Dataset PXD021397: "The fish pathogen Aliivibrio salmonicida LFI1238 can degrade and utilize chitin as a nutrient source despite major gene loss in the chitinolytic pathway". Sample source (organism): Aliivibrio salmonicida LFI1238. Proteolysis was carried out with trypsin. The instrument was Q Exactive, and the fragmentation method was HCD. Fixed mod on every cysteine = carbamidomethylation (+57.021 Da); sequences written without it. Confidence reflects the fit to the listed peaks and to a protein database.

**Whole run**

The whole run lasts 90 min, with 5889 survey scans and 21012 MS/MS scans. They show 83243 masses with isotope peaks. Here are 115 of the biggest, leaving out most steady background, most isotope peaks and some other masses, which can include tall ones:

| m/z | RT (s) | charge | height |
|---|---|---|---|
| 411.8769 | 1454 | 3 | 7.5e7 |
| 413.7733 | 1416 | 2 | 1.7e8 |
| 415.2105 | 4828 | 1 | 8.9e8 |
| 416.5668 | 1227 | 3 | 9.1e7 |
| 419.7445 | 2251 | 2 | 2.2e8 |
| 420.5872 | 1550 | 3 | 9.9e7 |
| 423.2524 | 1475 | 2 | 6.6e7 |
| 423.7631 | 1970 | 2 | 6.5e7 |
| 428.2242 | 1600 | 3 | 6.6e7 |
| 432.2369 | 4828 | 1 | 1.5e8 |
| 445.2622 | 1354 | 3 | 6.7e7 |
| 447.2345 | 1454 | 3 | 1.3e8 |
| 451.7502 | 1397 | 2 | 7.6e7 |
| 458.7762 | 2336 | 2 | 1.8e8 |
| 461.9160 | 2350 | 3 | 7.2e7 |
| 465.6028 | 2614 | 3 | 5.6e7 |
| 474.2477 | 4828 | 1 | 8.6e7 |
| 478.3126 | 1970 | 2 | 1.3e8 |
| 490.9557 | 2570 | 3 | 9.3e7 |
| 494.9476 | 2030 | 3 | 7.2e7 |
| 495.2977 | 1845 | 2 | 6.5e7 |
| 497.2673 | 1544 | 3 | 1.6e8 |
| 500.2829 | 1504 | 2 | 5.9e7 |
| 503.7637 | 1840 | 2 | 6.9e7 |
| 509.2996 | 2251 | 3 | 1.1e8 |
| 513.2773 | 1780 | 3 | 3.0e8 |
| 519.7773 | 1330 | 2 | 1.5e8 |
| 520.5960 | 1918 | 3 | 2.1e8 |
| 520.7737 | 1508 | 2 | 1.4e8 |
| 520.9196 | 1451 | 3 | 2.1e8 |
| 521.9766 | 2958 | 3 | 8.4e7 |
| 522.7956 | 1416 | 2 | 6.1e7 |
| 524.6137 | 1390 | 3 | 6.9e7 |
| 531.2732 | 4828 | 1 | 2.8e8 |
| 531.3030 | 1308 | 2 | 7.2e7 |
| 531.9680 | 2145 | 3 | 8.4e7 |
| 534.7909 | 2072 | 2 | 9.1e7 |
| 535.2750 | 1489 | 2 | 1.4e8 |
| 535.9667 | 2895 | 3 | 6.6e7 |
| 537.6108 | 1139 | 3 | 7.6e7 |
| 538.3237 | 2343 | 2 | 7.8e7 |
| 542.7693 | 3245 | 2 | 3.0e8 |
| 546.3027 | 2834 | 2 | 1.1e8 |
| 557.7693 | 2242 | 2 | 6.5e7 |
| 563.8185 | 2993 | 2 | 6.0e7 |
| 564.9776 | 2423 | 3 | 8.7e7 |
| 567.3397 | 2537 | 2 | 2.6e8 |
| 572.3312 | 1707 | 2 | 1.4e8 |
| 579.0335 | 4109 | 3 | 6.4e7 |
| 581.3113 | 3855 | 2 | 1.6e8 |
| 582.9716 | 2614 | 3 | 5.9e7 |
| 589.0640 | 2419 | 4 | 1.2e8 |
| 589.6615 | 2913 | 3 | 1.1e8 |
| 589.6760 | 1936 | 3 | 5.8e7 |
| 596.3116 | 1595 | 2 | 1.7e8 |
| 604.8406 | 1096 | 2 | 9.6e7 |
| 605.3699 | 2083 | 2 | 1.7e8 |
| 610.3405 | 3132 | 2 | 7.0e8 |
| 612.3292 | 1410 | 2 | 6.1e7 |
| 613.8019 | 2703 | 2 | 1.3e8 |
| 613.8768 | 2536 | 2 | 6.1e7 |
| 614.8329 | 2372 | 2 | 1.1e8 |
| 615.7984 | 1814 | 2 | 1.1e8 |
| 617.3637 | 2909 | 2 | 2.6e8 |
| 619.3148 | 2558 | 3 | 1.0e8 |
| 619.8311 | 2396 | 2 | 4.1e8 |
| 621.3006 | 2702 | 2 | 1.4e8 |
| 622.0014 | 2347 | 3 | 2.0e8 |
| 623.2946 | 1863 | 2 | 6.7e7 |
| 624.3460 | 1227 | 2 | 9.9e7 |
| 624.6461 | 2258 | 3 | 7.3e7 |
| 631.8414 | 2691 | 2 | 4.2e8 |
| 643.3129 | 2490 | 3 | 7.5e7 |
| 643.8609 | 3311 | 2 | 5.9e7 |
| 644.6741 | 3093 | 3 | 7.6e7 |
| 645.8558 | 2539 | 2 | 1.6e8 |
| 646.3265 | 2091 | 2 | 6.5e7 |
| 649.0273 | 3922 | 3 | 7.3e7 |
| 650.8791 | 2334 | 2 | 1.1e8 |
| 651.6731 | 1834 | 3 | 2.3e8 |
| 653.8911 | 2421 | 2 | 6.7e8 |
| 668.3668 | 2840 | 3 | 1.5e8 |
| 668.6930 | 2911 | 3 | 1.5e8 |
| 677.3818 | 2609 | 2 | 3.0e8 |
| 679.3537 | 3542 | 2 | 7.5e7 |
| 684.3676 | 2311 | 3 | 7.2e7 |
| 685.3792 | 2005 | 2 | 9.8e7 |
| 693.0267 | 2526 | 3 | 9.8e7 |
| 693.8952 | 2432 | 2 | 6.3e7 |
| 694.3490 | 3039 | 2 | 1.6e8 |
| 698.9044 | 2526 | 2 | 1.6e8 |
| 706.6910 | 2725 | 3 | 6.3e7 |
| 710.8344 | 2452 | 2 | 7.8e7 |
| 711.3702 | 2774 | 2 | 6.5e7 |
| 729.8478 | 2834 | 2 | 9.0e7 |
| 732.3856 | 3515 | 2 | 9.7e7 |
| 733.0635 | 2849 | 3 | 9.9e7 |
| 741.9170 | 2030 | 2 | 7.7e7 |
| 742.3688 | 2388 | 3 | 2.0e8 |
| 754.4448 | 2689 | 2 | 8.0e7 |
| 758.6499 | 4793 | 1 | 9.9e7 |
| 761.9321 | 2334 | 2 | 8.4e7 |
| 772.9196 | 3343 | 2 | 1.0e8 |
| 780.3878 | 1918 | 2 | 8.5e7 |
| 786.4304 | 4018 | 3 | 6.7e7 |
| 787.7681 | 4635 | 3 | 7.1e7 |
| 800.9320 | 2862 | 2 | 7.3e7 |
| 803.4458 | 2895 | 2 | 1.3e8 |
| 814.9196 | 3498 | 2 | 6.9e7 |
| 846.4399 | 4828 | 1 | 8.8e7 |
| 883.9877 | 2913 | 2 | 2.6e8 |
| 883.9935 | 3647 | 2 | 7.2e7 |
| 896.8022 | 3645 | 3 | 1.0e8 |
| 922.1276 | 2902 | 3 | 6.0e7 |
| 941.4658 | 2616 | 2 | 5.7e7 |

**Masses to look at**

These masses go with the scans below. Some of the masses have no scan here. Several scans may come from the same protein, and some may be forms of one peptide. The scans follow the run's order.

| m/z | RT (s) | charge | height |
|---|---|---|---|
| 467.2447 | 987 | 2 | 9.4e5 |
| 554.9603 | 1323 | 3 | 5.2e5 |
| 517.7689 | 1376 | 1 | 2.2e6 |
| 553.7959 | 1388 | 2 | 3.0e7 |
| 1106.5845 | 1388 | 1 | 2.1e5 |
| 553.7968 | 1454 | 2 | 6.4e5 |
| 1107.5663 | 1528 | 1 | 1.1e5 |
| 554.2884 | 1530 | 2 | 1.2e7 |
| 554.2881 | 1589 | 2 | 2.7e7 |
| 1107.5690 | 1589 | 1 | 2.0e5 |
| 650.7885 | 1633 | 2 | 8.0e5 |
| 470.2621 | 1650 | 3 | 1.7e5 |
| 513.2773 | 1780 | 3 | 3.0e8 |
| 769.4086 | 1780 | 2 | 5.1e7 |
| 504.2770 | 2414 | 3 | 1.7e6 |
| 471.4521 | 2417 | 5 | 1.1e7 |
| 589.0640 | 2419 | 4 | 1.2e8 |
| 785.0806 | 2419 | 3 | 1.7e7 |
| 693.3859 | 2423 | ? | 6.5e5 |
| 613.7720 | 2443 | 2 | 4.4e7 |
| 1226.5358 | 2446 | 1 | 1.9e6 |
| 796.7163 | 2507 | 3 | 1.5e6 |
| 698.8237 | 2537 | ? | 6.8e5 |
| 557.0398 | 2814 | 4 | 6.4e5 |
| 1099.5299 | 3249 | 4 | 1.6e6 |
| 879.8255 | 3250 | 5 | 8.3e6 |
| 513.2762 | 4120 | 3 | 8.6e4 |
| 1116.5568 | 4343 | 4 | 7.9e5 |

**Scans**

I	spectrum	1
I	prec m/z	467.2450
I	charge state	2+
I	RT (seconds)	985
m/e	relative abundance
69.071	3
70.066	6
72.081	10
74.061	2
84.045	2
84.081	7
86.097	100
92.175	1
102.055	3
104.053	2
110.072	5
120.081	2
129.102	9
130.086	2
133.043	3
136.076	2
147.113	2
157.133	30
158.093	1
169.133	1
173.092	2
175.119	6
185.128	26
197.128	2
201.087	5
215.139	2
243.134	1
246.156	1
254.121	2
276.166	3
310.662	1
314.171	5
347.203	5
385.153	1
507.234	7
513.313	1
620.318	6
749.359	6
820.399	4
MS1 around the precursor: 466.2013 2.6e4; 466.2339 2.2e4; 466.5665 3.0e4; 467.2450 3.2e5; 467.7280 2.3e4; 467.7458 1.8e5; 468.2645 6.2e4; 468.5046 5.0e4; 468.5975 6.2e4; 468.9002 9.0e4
What each peak is:
74.061,imm(T)
84.045,imm(E-H2O)
86.097,imm(L/I)
102.055,imm(E)
133.043,imm(C(cam))
157.133,a(2)+
158.093,y(1)-NH3+
173.092,internal AT
175.119,y(1)+
185.128,b(2)+
201.087,internal AE
215.139,internal EL-CO
243.134,internal EL
254.121,y(4)++
276.166,y(2)+
310.662,y(5)++
314.171,b(3)+
347.203,y(3)+
507.234,y(4)+
620.318,y(5)+
749.359,y(6)+
820.399,y(7)+
Leading candidate: IAELCATR - very strong, 99%
Source protein: Large ribosomal subunit protein uL18 (rplR, B6EPU1)

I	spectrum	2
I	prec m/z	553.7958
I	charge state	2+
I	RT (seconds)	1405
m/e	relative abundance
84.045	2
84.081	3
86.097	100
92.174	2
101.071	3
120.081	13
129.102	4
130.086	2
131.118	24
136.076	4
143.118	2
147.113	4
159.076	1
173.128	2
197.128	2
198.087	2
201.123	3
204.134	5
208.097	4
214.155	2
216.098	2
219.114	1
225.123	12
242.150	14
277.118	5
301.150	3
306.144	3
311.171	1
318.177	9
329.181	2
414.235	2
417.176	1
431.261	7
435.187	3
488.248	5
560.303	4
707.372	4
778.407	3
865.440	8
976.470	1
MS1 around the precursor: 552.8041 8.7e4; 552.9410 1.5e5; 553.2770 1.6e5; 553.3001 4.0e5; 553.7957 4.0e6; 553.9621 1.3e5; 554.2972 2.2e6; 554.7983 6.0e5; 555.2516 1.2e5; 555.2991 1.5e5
What each peak is:
84.045,imm(E-H2O)
84.081,imm(K-NH3)
86.097,imm(L/I)
101.071,imm(Q)
120.081,imm(F)
129.102,y(1)-H2O+
130.086,y(1)-NH3+
147.113,y(1)+
159.076,internal SA
198.087,internal QS-H2O
204.134,y(2)+
214.155,a(2)+
216.098,internal QS
219.114,internal AF
225.123,b(2)-NH3+
242.150,b(2)+
277.118,internal FE
301.150,y(3)-NH3+
306.144,internal SAF
311.171,b(3)-H2O+
318.177,y(3)+
329.181,b(3)+
414.235,y(4)-NH3+
431.261,y(4)+
435.187,internal SAFE
488.248,y(9)-H2O++
560.303,y(5)+
707.372,y(6)+
778.407,y(7)+
865.440,y(8)+
976.470,y(9)-NH3+
Leading candidate: IQSAFELNGK - very strong, 99%
Source protein: Exported protein (VSAL_II0968, B6ESN1)

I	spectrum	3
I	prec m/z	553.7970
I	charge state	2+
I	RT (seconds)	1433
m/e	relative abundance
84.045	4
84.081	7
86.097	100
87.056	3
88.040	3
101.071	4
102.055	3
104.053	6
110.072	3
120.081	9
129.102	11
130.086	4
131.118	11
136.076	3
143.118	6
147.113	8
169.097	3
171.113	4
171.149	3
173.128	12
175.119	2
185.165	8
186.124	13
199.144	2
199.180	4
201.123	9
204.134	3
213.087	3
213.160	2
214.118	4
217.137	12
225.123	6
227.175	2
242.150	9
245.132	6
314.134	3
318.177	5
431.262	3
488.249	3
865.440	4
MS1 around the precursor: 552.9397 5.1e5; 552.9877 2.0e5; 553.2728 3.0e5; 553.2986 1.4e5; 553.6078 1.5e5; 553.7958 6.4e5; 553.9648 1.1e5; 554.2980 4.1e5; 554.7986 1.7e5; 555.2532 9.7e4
Same precursor as scan 2 and at about the same time. Recurring here: that scan's b(2)+, y(1)+, y(2)+, y(3)+, y(4)+ and y(8)+.
What each peak is:
84.045,imm(E-H2O)
84.081,imm(K-NH3)
86.097,imm(L/I)
87.056,imm(N)
101.071,imm(Q)
102.055,imm(E)
120.081,imm(F)
129.102,y(1)-H2O+
130.086,y(1)-NH3+
147.113,y(1)+
186.124,y(2)-H2O+
204.134,y(2)+
225.123,b(2)-NH3+
242.150,b(2)+
318.177,y(3)+
431.262,y(4)+
488.249,y(9)-H2O++
865.440,y(8)+
Leading candidate: IQSAFELNGK - very strong, 99%
Source protein: Exported protein (VSAL_II0968, B6ESN1)

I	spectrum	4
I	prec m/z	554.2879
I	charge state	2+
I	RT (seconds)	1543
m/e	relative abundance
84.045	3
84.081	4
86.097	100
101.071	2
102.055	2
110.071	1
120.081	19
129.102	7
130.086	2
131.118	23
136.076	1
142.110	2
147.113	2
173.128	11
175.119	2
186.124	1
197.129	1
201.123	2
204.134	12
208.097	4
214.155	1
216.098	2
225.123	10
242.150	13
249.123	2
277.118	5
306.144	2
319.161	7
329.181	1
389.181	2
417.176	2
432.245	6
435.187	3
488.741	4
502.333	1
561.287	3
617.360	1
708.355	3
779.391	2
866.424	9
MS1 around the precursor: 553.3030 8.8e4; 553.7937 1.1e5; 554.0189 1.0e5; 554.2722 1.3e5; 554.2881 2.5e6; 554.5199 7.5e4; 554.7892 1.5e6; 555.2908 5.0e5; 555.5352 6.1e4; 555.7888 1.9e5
Compared with scan 3, the neutral mass is about 0.98 Da heavier. The peaks in common include scan 3's b(2)+, y(1)+ and y(2)+. Shifted by that mass: scan 3's y(3)+ to 319.161, y(4)+ to 432.245, y(8)+ to 866.424.
What each peak is:
84.045,imm(E-H2O)
84.081,imm(K-NH3)
86.097,imm(L/I)
101.071,imm(Q)
102.055,imm(E)
120.081,imm(F)
129.102,y(1)-H2O+
130.086,y(1)-NH3+
147.113,y(1)+
186.124,y(2)-H2O+
204.134,y(2)+
214.155,a(2)+
216.098,internal QS
225.123,b(2)-NH3+
242.150,b(2)+
249.123,internal FE-CO
277.118,internal FE
306.144,internal SAF
319.161,y(3)+
329.181,b(3)+
432.245,y(4)+
435.187,internal SAFE
488.741,y(9)-H2O++
561.287,y(5)+
708.355,y(6)+
779.391,y(7)+
866.424,y(8)+
Leading candidate: IQSAFELN(deam)GK - very strong, 99%
Source protein: Exported protein (VSAL_II0968, B6ESN1)

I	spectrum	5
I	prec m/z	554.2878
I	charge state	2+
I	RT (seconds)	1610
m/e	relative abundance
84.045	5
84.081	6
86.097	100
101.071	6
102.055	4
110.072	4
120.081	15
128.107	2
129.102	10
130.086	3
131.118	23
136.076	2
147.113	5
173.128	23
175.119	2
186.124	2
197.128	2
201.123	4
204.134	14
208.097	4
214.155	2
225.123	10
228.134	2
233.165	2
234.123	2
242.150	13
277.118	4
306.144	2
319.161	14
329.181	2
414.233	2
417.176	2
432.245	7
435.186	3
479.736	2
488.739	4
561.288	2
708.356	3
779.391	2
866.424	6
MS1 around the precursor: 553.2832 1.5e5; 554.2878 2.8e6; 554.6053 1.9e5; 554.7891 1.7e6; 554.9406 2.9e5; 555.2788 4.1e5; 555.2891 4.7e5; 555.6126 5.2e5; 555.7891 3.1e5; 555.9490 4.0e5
The same precursor as scan 4. Shared peaks include that scan's y(1)+, y(2)+, y(3)+, y(4)+, y(5)+, y(6)+, y(7)+ and y(8)+.
What each peak is:
84.045,imm(E-H2O)
84.081,imm(K-NH3)
86.097,imm(L/I)
101.071,imm(Q)
102.055,imm(E)
120.081,imm(F)
129.102,y(1)-H2O+
130.086,y(1)-NH3+
147.113,y(1)+
186.124,y(2)-H2O+
204.134,y(2)+
214.155,a(2)+
225.123,b(2)-NH3+
242.150,b(2)+
277.118,internal FE
306.144,internal SAF
319.161,y(3)+
329.181,b(3)+
414.233,y(4)-H2O+
432.245,y(4)+
435.186,internal SAFE
488.739,y(9)-H2O++
561.288,y(5)+
708.356,y(6)+
779.391,y(7)+
866.424,y(8)+
Leading candidate: IQSAFELN(deam)GK - very strong, 99%
Source protein: Exported protein (VSAL_II0968, B6ESN1)

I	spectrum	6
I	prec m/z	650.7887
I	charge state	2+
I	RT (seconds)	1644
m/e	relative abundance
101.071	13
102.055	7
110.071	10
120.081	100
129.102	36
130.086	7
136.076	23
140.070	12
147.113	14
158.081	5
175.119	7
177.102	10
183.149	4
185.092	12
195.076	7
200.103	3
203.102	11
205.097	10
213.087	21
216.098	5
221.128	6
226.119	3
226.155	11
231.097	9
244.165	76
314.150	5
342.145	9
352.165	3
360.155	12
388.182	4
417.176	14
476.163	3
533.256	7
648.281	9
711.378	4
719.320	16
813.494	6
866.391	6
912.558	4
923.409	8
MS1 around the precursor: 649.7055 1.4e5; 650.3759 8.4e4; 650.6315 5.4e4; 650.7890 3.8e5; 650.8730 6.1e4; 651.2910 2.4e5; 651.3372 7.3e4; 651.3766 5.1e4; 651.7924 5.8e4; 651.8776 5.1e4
What each peak is:
102.055,a(1)+
120.081,imm(F)
129.102,y(1)-H2O+
130.086,y(1)-NH3+
147.113,y(1)+
177.102,internal FG-CO
203.102,a(2)+
205.097,internal FG
213.087,b(2)-H2O+
226.155,y(2)-H2O+
231.097,b(2)+
244.165,y(2)+
352.165,internal FGF
360.155,b(3)-H2O+
417.176,b(4)-H2O+
533.256,y(5)+
648.281,y(6)+
719.320,y(7)+
866.391,y(8)+
923.409,y(9)+
Leading candidate: ETFGFADSSDPK - very strong, 99%
Source protein: Exported protein (VSAL_II0968, B6ESN1)

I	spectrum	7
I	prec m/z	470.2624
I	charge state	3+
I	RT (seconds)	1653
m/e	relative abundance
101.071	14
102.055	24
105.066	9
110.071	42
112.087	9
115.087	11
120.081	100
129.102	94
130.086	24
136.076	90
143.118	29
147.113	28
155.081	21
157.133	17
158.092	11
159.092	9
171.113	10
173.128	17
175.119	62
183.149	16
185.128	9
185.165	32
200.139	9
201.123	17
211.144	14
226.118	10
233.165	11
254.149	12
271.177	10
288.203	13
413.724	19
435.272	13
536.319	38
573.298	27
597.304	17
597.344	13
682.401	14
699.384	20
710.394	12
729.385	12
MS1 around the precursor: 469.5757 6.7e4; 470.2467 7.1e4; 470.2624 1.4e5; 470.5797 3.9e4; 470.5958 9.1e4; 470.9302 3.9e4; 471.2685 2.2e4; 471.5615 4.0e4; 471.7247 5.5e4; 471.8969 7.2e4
What each peak is:
101.071,imm(Q)
112.087,imm(R-NH3)
120.081,imm(F)
136.076,imm(Y)
158.092,y(1)-NH3+
175.119,y(1)+
226.118,internal PQ
271.177,y(2)-NH3+
288.203,y(2)+
435.272,y(3)+
536.319,y(4)+
597.304,b(5)+
597.344,y(9)++
682.401,a(6)+
699.384,y(5)+
710.394,b(6)+
Leading candidate: SQRPQLYTFLR - very strong, 99%
Source protein: Exported protein (VSAL_II0968, B6ESN1)

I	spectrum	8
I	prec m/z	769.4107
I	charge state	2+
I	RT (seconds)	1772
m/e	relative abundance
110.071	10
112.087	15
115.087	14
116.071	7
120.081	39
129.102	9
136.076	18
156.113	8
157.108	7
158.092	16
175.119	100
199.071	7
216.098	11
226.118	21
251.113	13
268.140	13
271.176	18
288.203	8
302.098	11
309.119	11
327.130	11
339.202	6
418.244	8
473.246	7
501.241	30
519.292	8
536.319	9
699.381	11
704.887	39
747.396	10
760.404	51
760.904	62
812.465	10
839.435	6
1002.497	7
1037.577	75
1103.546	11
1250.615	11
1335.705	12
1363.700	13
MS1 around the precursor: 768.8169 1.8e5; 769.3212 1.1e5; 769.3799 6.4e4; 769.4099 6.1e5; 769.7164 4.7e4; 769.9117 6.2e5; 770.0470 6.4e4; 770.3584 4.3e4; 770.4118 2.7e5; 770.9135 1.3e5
Compared with scan 7, this peptide measures about 129.04 Da heavier. Recurring here: that scan's y(1)+, y(2)+, y(4)+ and y(5)+. Shifted by that mass: scan 7's b(6)+ to 839.435 (b(7)+ here).
What each peak is:
112.087,imm(R-NH3)
120.081,imm(F)
136.076,imm(Y)
157.108,y(1)-H2O+
158.092,y(1)-NH3+
175.119,y(1)+
199.071,b(2)-H2O+
216.098,internal SQ
226.118,internal PQ
271.176,y(2)-NH3+
288.203,y(2)+
327.130,b(3)-H2O+
339.202,internal PQL
418.244,y(3)-NH3+
473.246,a(4)+
501.241,b(4)+
519.292,y(8)++
536.319,y(4)+
699.381,y(5)+
704.887,y(11)++
760.404,p-H2O++
760.904,p-H2O++ M+1
812.465,y(6)+
839.435,b(7)+
1002.497,b(8)+
1037.577,y(8)+
1103.546,b(9)+
1250.615,b(10)+
1335.705,a(11)+
1363.700,b(11)+
Leading candidate: ESQRPQLYTFLR - very strong, 99%
Source protein: Exported protein (VSAL_II0968, B6ESN1)

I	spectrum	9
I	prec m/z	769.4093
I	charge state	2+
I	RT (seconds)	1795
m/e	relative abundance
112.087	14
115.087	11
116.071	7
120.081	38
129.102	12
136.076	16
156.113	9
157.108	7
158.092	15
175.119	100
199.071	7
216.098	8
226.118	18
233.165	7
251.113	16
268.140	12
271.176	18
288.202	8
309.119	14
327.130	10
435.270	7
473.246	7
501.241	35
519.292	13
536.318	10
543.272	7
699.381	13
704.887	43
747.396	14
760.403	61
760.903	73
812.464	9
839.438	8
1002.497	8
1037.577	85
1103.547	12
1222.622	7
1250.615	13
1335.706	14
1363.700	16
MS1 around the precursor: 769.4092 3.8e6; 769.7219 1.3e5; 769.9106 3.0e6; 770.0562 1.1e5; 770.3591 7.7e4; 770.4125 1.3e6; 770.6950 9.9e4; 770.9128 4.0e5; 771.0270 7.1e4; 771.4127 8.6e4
Same precursor as scan 8 and at about the same time. Recurring here: scan 8's y(1)+, y(2)+, y(4)+, y(5)+, y(6)+, y(8)+, y(8)++ and y(11)++.
What each peak is:
112.087,imm(R-NH3)
120.081,imm(F)
136.076,imm(Y)
157.108,y(1)-H2O+
158.092,y(1)-NH3+
175.119,y(1)+
199.071,b(2)-H2O+
216.098,internal SQ
226.118,internal PQ
271.176,y(2)-NH3+
288.202,y(2)+
327.130,b(3)-H2O+
435.270,y(3)+
473.246,a(4)+
501.241,b(4)+
519.292,y(8)++
536.318,y(4)+
543.272,b(9)-H2O++
699.381,y(5)+
704.887,y(11)++
760.403,p-H2O++
760.903,p-H2O++ M+1
812.464,y(6)+
839.438,b(7)+
1002.497,b(8)+
1037.577,y(8)+
1103.547,b(9)+
1222.622,a(10)+
1250.615,b(10)+
1335.706,a(11)+
1363.700,b(11)+
Leading candidate: ESQRPQLYTFLR - very strong, 99%
Source protein: Exported protein (VSAL_II0968, B6ESN1)

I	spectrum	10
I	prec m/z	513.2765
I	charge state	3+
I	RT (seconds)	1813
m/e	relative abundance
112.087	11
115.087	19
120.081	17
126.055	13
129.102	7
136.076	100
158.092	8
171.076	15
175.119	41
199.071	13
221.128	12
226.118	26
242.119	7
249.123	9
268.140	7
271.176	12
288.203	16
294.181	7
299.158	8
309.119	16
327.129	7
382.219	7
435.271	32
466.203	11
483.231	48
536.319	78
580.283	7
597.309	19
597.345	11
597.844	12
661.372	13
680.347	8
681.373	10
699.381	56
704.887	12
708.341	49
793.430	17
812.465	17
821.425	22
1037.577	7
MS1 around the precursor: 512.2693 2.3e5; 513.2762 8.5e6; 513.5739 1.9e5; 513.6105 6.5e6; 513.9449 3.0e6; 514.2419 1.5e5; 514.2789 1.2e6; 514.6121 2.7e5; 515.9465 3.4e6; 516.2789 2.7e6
The same neutral mass as scan 8, in a different charge state. Recurring here: that scan's y(1)+, y(2)+, y(4)+, y(5)+, y(6)+, y(8)+ and y(11)++.
What each peak is:
112.087,imm(R-NH3)
120.081,imm(F)
136.076,imm(Y)
158.092,y(1)-NH3+
175.119,y(1)+
199.071,b(2)-H2O+
221.128,internal TF-CO
226.118,internal PQ
242.119,b(4)-H2O++
249.123,internal TF
271.176,y(2)-NH3+
288.203,y(2)+
327.129,b(3)-H2O+
382.219,internal QRP
435.271,y(3)+
483.231,b(4)-H2O+
536.319,y(4)+
580.283,b(5)-H2O+
597.345,y(9)++
597.844,y(9)++ M+1
661.372,y(10)++
681.373,y(5)-H2O+
699.381,y(5)+
704.887,y(11)++
708.341,b(6)-H2O+
812.465,y(6)+
821.425,b(7)-H2O+
1037.577,y(8)+
Leading candidate: ESQRPQLYTFLR - very strong, 99%
Source protein: Exported protein (VSAL_II0968, B6ESN1)

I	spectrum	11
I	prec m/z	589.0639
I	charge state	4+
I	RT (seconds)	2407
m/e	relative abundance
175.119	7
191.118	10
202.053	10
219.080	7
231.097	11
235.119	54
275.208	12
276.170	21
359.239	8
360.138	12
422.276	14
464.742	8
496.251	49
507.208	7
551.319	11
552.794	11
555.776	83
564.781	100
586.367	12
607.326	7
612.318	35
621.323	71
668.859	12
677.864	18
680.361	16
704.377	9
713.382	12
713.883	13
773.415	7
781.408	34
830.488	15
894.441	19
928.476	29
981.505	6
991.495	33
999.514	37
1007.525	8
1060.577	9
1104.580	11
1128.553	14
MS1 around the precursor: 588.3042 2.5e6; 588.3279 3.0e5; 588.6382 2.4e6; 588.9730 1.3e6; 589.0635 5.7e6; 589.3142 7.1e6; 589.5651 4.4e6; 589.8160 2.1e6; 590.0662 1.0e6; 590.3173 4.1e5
What each peak is:
231.097,internal TE
235.119,b(2)+
275.208,y(2)+
276.170,internal FK
360.138,internal TEE
422.276,y(3)+
464.742,y(7)++
507.208,internal FTEE
551.319,y(4)+
555.776,b(11)-H2O++
564.781,b(11)++
612.318,b(12)-H2O++
621.323,b(12)++
668.859,b(13)-H2O++
677.864,b(13)++
680.361,y(5)+
704.377,b(14)-H2O++
713.382,b(14)++
713.883,b(14)++ M+1
781.408,y(6)+
928.476,y(7)+
981.505,y(8)-H2O+
999.514,y(8)+
1128.553,b(11)+
Leading candidate: HPGSRPPNVADIIAFTEEFKK - very strong, 99%
Source protein: Exported protein (VSAL_II0968, B6ESN1)
Likely also present: AM(ox)FSLHTEPFNIIAR, 3+, precursor 588.30. Ions: y(1)+ 175.119, b(2)+ 219.080, y(3)+ 359.239, y(5)+ 586.367, y(7)+ 830.488, y(9)+ 1060.577

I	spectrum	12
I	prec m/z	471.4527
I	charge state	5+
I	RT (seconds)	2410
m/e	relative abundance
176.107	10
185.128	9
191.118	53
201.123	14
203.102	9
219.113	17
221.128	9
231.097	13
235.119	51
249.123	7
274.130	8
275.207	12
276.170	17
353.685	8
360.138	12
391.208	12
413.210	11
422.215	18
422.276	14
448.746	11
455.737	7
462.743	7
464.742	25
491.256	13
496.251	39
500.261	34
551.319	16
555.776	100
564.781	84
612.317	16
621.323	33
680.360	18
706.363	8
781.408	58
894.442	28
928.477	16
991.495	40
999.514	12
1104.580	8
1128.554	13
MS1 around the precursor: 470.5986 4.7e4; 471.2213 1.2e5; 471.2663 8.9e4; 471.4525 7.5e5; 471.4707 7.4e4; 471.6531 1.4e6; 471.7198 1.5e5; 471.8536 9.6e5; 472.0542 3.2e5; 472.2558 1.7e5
The same neutral mass as scan 11, at another charge and at about the same time. The peaks in common include that scan's y(2)+, y(3)+, y(4)+, y(5)+, y(6)+, y(7)+, y(7)++ and y(8)+.
What each peak is:
185.128,internal IA
191.118,internal AF-CO
203.102,internal TE-CO
219.113,internal AF
221.128,internal FT-CO
231.097,internal TE
235.119,b(2)+
249.123,internal FT
274.130,b(3)-H2O+
275.207,y(2)+
276.170,internal FK
360.138,internal TEE
391.208,y(6)++
413.210,b(8)-H2O++
422.215,b(8)++
422.276,y(3)+
455.737,y(7)-H2O++
462.743,b(9)-H2O++
464.742,y(7)++
491.256,y(8)-H2O++
500.261,y(8)++
551.319,y(4)+
555.776,b(11)-H2O++
564.781,b(11)++
612.317,b(12)-H2O++
621.323,b(12)++
680.360,y(5)+
781.408,y(6)+
928.477,y(7)+
999.514,y(8)+
1128.554,b(11)+
Leading candidate: HPGSRPPNVADIIAFTEEFKK - very strong, 99%
Source protein: Exported protein (VSAL_II0968, B6ESN1)

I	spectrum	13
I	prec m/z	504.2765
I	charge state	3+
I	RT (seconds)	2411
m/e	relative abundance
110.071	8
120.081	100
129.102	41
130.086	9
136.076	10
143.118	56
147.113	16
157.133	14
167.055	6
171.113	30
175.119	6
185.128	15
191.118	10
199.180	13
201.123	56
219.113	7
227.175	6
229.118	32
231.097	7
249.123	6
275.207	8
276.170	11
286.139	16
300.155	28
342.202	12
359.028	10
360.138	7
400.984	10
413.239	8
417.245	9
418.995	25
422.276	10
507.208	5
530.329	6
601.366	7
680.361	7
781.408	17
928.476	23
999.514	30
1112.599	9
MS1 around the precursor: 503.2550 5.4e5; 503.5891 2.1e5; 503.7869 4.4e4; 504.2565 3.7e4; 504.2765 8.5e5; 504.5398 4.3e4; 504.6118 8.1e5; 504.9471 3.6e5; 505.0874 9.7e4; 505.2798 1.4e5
Relative to scan 11, the neutral mass is about 842.42 Da lighter. Recurring here: that scan's y(2)+, y(3)+, y(5)+, y(6)+, y(7)+ and y(8)+. Shifted by that mass: scan 11's b(11)+ to 286.139 (b(3)+ here).
What each peak is:
120.081,imm(F)
129.102,y(1)-H2O+
130.086,y(1)-NH3+
143.118,a(2)+
147.113,y(1)+
157.133,internal IA-CO
171.113,b(2)+
185.128,internal IA
191.118,internal AF-CO
199.180,internal II-CO
201.123,internal DI-CO
219.113,internal AF
227.175,internal II
229.118,internal DI
231.097,internal TE
249.123,internal FT
275.207,y(2)+
276.170,internal FK
286.139,b(3)+
300.155,internal ADI
342.202,internal DII
360.138,internal TEE
413.239,internal ADII
422.276,y(3)+
507.208,internal FTEE
680.361,y(5)+
781.408,y(6)+
928.476,y(7)+
999.514,y(8)+
1112.599,y(9)+
Leading candidate: VADIIAFTEEFKK - very strong, 99%
Source protein: Exported protein (VSAL_II0968, B6ESN1)

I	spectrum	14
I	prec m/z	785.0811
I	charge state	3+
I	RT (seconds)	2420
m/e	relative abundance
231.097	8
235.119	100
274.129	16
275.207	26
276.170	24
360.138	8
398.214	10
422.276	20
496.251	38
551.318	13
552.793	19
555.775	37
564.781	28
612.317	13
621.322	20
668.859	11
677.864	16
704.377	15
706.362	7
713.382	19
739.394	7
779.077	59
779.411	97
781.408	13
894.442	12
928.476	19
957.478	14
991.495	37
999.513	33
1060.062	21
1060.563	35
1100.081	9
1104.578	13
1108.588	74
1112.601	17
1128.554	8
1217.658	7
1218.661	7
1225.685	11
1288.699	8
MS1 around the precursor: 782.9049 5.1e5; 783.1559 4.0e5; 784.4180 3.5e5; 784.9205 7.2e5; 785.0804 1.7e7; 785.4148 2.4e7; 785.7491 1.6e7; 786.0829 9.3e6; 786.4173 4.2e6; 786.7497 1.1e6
Same neutral mass as scan 11, at another charge and at about the same time. Recurring here: scan 11's b(13)++, b(14)++, y(2)+, y(3)+, y(4)+, y(6)+, y(7)+ and y(8)+.
What each peak is:
231.097,internal TE
235.119,b(2)+
274.129,b(3)-H2O+
275.207,y(2)+
276.170,internal FK
360.138,internal TEE
398.214,internal PGSR
422.276,y(3)+
551.318,y(4)+
555.775,b(11)-H2O++
564.781,b(11)++
612.317,b(12)-H2O++
621.322,b(12)++
668.859,b(13)-H2O++
677.864,b(13)++
704.377,b(14)-H2O++
713.382,b(14)++
739.394,y(20)+++
779.077,p-H2O+++
779.411,p-NH3+++
781.408,y(6)+
928.476,y(7)+
957.478,b(18)-H2O++
999.513,y(8)+
1060.062,y(19)++
1060.563,y(19)++ M+1
1100.081,y(20)-NH3++
1108.588,y(20)++
1112.601,y(9)+
1128.554,b(11)+
1225.685,y(10)+
Leading candidate: HPGSRPPNVADIIAFTEEFKK - very strong, 99%
Source protein: Exported protein (VSAL_II0968, B6ESN1)

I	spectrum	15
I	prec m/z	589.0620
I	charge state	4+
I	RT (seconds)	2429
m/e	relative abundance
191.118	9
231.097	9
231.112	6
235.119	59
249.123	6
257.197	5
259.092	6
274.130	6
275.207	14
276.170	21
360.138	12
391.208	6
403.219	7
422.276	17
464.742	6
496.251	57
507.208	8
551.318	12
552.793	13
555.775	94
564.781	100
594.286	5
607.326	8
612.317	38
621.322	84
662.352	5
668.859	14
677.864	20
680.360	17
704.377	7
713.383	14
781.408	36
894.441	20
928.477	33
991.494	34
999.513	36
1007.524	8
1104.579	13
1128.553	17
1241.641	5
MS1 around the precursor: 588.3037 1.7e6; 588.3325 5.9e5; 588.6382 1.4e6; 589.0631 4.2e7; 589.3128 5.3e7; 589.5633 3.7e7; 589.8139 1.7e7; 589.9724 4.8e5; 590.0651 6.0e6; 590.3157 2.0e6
The same neutral mass as scan 14, at another charge and at about the same time. Recurring here: that scan's b(13)++, b(14)++, y(2)+, y(3)+, y(4)+, y(6)+, y(7)+ and y(8)+.
What each peak is:
231.097,internal TE
231.112,internal FT-H2O
235.119,b(2)+
249.123,internal FT
257.197,y(2)-H2O+
259.092,internal EE
274.130,b(3)-H2O+
275.207,y(2)+
276.170,internal FK
360.138,internal TEE
391.208,y(6)++
422.276,y(3)+
464.742,y(7)++
507.208,internal FTEE
551.318,y(4)+
555.775,b(11)-H2O++
564.781,b(11)++
594.286,internal PPNVAD
612.317,b(12)-H2O++
621.322,b(12)++
662.352,y(5)-H2O+
668.859,b(13)-H2O++
677.864,b(13)++
680.360,y(5)+
704.377,b(14)-H2O++
713.383,b(14)++
781.408,y(6)+
928.477,y(7)+
999.513,y(8)+
1128.553,b(11)+
1241.641,b(12)+
Leading candidate: HPGSRPPNVADIIAFTEEFKK - very strong, 99%
Source protein: Exported protein (VSAL_II0968, B6ESN1)

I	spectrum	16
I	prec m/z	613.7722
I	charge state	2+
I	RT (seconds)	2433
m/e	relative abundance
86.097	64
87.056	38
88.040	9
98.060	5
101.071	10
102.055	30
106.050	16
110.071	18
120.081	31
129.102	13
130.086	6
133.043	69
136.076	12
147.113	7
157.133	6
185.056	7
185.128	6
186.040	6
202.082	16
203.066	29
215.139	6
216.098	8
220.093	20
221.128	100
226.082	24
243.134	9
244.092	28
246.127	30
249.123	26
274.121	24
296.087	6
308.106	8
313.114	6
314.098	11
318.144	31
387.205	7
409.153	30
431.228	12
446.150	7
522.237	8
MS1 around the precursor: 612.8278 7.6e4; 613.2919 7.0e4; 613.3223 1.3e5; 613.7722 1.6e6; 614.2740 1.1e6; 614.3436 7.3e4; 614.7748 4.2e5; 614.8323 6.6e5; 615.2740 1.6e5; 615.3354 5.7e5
What each peak is:
86.097,imm(L/I)
87.056,imm(N)
88.040,y(1)-H2O+
102.055,imm(E)
106.050,y(1)+
120.081,imm(F)
133.043,imm(C(cam))
202.082,y(2)-H2O+
203.066,y(2)-NH3+
215.139,internal LE-CO
216.098,internal EN-CO
220.093,y(2)+
221.128,a(2)+
226.082,internal EN-H2O
243.134,internal LE
244.092,internal EN
246.127,internal CI-CO
249.123,b(2)+
274.121,internal CI
308.106,internal FC
387.205,internal CIL
409.153,b(3)+
446.150,y(4)-NH3+
522.237,b(4)+
Leading candidate: TFCILENENS - very strong, 99%
Source protein: Exported protein (VSAL_II0968, B6ESN1)

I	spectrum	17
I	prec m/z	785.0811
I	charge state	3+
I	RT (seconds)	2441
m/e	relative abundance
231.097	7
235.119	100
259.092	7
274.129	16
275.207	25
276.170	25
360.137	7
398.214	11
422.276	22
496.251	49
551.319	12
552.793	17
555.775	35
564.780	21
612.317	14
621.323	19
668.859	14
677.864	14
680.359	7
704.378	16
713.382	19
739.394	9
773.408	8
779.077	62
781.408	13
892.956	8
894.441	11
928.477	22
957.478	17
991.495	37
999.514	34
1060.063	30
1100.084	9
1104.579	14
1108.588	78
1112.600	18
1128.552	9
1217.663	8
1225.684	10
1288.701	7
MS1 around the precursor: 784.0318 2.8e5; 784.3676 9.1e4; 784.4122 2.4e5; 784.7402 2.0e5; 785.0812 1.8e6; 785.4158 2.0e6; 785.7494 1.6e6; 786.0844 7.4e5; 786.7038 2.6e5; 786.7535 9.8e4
Same precursor as scan 14 and at about the same time. The peaks in common include that scan's y(6)+, y(7)+, y(8)+, y(9)+, y(10)+, y(19)++, y(20)++ and y(20)+++.
What each peak is:
231.097,internal TE
235.119,b(2)+
259.092,internal EE
274.129,b(3)-H2O+
275.207,y(2)+
276.170,internal FK
360.137,internal TEE
398.214,internal PGSR
422.276,y(3)+
551.319,y(4)+
555.775,b(11)-H2O++
564.780,b(11)++
612.317,b(12)-H2O++
621.323,b(12)++
668.859,b(13)-H2O++
677.864,b(13)++
680.359,y(5)+
704.378,b(14)-H2O++
713.382,b(14)++
739.394,y(20)+++
779.077,p-H2O+++
781.408,y(6)+
892.956,b(17)-H2O++
928.477,y(7)+
957.478,b(18)-H2O++
999.514,y(8)+
1060.063,y(19)++
1100.084,y(20)-NH3++
1108.588,y(20)++
1112.600,y(9)+
1128.552,b(11)+
1225.684,y(10)+
Leading candidate: HPGSRPPNVADIIAFTEEFKK - very strong, 99%
Source protein: Exported protein (VSAL_II0968, B6ESN1)

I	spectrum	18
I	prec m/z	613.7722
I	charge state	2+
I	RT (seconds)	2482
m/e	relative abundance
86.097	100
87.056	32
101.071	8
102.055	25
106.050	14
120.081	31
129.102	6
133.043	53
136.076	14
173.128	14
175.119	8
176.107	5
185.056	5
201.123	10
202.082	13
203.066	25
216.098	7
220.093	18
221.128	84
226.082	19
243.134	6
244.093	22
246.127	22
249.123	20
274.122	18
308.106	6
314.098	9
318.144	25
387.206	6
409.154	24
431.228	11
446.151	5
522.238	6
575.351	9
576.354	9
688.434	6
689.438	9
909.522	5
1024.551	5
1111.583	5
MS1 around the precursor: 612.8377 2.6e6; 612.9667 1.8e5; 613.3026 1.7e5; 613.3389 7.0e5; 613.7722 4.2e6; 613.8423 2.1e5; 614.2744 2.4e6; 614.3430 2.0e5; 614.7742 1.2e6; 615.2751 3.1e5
Same precursor as scan 16. Recurring here: scan 16's b(2)+, b(3)+, b(4)+, y(1)+ and y(2)+.
What each peak is:
86.097,imm(L/I)
87.056,imm(N)
102.055,imm(E)
106.050,y(1)+
120.081,imm(F)
133.043,imm(C(cam))
202.082,y(2)-H2O+
203.066,y(2)-NH3+
216.098,internal EN-CO
220.093,y(2)+
221.128,a(2)+
226.082,internal EN-H2O
243.134,internal LE
244.093,internal EN
246.127,internal CI-CO
249.123,b(2)+
274.122,internal CI
308.106,internal FC
387.206,internal CIL
409.154,b(3)+
446.151,y(4)-NH3+
522.238,b(4)+
Leading candidate: TFCILENENS - very strong, 99%
Source protein: Exported protein (VSAL_II0968, B6ESN1)

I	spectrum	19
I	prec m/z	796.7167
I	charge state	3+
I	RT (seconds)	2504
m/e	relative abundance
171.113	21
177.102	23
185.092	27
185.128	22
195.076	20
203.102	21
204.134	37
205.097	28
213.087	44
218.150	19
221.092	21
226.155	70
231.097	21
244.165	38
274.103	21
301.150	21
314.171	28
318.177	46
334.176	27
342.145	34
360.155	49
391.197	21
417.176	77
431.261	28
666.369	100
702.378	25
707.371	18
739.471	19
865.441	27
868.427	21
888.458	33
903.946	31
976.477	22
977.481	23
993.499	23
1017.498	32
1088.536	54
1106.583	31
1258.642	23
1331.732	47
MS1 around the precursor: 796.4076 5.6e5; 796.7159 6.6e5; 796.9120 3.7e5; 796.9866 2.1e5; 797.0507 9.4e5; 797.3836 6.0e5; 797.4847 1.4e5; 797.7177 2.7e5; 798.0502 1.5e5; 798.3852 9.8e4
Compared with scan 3, this peptide measures about 1281.55 Da heavier. The peaks in common include that scan's y(2)+, y(3)+, y(4)+ and y(8)+.
What each peak is:
177.102,internal FG-CO
203.102,a(2)+
204.134,y(2)+
205.097,internal FG
213.087,b(2)-H2O+
226.155,internal PK
231.097,b(2)+
274.103,internal ADS
301.150,y(3)-NH3+
318.177,y(3)+
360.155,b(3)-H2O+
417.176,b(4)-H2O+
431.261,y(4)+
666.369,y(12)++
707.371,y(6)+
865.441,y(8)+
868.427,y(16)++
903.946,y(17)++
976.477,y(9)-NH3+
977.481,y(18)++
993.499,y(9)+
1106.583,y(10)+
1331.732,y(12)+
Leading candidate: ETFGFADSSDPKIQSAFELNGK - very strong, 99%
Source protein: Exported protein (VSAL_II0968, B6ESN1)

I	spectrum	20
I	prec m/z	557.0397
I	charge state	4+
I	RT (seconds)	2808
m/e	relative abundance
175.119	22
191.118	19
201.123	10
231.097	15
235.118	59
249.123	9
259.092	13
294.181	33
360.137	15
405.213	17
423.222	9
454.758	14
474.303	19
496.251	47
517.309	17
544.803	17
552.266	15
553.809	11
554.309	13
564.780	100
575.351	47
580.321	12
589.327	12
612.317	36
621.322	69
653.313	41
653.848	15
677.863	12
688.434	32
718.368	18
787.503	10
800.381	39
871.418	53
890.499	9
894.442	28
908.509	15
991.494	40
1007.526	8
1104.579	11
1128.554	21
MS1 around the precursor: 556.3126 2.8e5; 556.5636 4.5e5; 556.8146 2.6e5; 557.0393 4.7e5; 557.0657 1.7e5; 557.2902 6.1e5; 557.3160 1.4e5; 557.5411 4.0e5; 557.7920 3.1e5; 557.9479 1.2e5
Compared with scan 15, this peptide measures about 128.09 Da lighter. The peaks in common include scan 15's b(2)+, b(11)+, b(11)++, b(12)++ and b(13)++. Moved by the same mass: scan 15's y(3)+ to 294.181 (y(2)+ here), y(4)+ to 423.222 (y(3)+ here), y(5)+ to 552.266 (y(4)+ here), y(6)+ to 653.313 (y(5)+ here), y(7)+ to 800.381 (y(6)+ here).
What each peak is:
231.097,internal TE
235.118,b(2)+
249.123,internal FT
259.092,internal EE
294.181,y(2)+
360.137,internal TEE
405.213,y(3)-H2O+
423.222,y(3)+
552.266,y(4)+
564.780,b(11)++
612.317,b(12)-H2O++
621.322,b(12)++
653.313,y(5)+
677.863,b(13)++
800.381,y(6)+
871.418,y(7)+
1128.554,b(11)+
Leading candidate: HPGSRPPNVADIIAFTEEFK - strong, 90%
Source protein: Exported protein (VSAL_II0968, B6ESN1)
Likely also present: HARPFVLSPTAEEVITSLVR, 4+, precursor 556.31. Ions: y(1)+ 175.119, y(4)+ 474.303, y(5)+ 575.351, y(6)+ 688.434, y(7)+ 787.503, b(8)+ 908.509

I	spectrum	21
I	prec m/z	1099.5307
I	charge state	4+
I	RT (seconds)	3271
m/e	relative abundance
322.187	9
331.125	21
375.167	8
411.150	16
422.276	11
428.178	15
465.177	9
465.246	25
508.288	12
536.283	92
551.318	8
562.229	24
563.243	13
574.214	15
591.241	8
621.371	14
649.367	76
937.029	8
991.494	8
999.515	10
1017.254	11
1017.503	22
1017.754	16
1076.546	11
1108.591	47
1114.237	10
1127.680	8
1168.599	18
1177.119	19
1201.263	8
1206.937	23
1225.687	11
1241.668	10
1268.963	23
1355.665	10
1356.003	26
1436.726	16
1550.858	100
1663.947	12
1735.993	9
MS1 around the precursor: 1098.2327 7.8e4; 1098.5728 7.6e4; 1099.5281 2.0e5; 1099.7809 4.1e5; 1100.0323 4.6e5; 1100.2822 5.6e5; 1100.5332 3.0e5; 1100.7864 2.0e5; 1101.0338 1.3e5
Against scan 12, this peptide measures about 2041.87 Da heavier. Recurring here: scan 12's y(3)+, y(4)+ and y(8)+.
What each peak is:
331.125,b(3)+
375.167,internal NPY
411.150,b(4)-NH3+
422.276,y(3)+
428.178,b(4)+
465.177,internal YWD
551.318,y(4)+
562.229,internal PYWD
563.243,a(5)+
574.214,b(5)-NH3+
591.241,b(5)+
999.515,y(8)+
1076.546,y(28)+++
1108.591,y(20)++
1114.237,y(29)+++
1168.599,y(30)+++
1177.119,y(21)++
1206.937,y(31)+++
1225.687,y(10)+
1268.963,y(32)+++
1355.665,y(34)+++
1356.003,y(34)+++ M+1
Leading candidate: TDNPYWDYLDQICTEKHPGSRPPNVADIIAFTEEFKK - strong, 90%
Source protein: Exported protein (VSAL_II0968, B6ESN1)
Likely also present: DLVHAIPYYGIQQGLLTVAK, 2+, precursor 1100.11. Ions: b(4)+ 465.246, b(5)+ 536.283, b(6)+ 649.367, y(11)+ 1127.680, y(14)+ 1550.858, y(15)+ 1663.947

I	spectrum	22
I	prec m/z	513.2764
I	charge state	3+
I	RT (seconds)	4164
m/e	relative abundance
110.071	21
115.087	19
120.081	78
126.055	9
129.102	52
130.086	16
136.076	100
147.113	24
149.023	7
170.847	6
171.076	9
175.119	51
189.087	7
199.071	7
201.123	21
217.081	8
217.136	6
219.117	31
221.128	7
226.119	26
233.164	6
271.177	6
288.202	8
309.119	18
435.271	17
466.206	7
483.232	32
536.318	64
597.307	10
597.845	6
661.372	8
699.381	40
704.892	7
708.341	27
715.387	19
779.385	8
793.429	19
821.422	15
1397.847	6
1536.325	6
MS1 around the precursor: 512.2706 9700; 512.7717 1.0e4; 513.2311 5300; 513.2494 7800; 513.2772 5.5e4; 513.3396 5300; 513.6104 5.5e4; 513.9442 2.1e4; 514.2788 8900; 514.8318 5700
Same precursor as scan 10, but 39 min later. The peaks in common include that scan's y(1)+, y(2)+, y(3)+, y(4)+, y(5)+, y(10)++ and y(11)++.
What each peak is:
120.081,imm(F)
136.076,imm(Y)
175.119,y(1)+
189.087,a(2)+
199.071,b(2)-H2O+
217.081,b(2)+
226.119,internal PQ
271.177,y(2)-NH3+
288.202,y(2)+
435.271,y(3)+
483.232,b(4)-H2O+
536.318,y(4)+
661.372,y(10)++
699.381,y(5)+
704.892,y(11)++
708.341,b(6)-H2O+
821.422,b(7)-H2O+
Leading candidate: ESQRPQLYTFLR - very strong, 99%
Source protein: Exported protein (VSAL_II0968, B6ESN1)

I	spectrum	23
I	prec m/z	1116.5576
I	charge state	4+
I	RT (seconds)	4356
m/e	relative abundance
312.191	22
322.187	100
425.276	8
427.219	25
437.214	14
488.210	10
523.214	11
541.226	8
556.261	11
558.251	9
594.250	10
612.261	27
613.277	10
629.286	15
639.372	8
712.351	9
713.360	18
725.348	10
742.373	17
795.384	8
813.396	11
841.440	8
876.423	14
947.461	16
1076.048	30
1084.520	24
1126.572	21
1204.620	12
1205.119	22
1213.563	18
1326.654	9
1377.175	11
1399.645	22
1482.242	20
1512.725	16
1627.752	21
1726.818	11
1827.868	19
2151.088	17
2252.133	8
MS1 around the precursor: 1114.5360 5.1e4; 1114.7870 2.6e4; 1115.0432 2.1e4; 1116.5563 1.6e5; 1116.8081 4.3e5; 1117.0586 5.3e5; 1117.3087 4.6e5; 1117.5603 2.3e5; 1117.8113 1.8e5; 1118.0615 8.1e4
What each peak is: no ion series assigned
Leading candidate: unidentified

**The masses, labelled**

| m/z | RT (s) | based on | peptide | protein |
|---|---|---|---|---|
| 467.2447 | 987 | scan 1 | IAELCATR | rplR |
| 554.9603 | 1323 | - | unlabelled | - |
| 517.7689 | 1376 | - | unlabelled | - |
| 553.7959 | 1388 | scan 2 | IQSAFELNGK | Exported protein (B6ESN1) |
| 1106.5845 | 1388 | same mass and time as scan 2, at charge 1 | IQSAFELNGK | Exported protein (B6ESN1) |
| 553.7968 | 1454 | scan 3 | IQSAFELNGK | Exported protein (B6ESN1) |
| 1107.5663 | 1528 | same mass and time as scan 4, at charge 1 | IQSAFELN(deam)GK | Exported protein (B6ESN1) |
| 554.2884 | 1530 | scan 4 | IQSAFELN(deam)GK | Exported protein (B6ESN1) |
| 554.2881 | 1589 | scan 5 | IQSAFELN(deam)GK | Exported protein (B6ESN1) |
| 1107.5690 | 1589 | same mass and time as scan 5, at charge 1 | IQSAFELN(deam)GK | Exported protein (B6ESN1) |
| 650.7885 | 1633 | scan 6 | ETFGFADSSDPK | Exported protein (B6ESN1) |
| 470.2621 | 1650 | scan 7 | SQRPQLYTFLR | Exported protein (B6ESN1) |
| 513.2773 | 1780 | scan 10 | ESQRPQLYTFLR | Exported protein (B6ESN1) |
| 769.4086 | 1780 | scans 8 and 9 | ESQRPQLYTFLR | Exported protein (B6ESN1) |
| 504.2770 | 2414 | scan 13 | VADIIAFTEEFKK | Exported protein (B6ESN1) |
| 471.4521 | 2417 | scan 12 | HPGSRPPNVADIIAFTEEFKK | Exported protein (B6ESN1) |
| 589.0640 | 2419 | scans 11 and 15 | HPGSRPPNVADIIAFTEEFKK | Exported protein (B6ESN1) |
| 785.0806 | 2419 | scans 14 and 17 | HPGSRPPNVADIIAFTEEFKK | Exported protein (B6ESN1) |
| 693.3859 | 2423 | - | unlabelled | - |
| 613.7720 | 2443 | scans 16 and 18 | TFCILENENS | Exported protein (B6ESN1) |
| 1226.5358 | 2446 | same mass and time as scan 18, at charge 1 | TFCILENENS | Exported protein (B6ESN1) |
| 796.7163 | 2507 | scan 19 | ETFGFADSSDPKIQSAFELNGK | Exported protein (B6ESN1) |
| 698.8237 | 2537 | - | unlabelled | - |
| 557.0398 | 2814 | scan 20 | HPGSRPPNVADIIAFTEEFK | Exported protein (B6ESN1) |
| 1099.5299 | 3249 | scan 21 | TDNPYWDYLDQICTEKHPGSRPPNVADIIAFTEEFKK | Exported protein (B6ESN1) |
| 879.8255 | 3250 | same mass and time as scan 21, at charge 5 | TDNPYWDYLDQICTEKHPGSRPPNVADIIAFTEEFKK | Exported protein (B6ESN1) |
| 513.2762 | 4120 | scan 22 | ESQRPQLYTFLR | Exported protein (B6ESN1) |
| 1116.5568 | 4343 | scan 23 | unlabelled | - |

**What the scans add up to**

- Scans 2, 3, 4, 5, 6, 7, 8, 9, 10, 11, 12, 13, 14, 15, 16, 17, 18, 19, 20, 21 and 22: 10 peptides of Exported protein (VSAL_II0968, B6ESN1). These scans cover residues 34-104 and 165-174 of its 174 residues.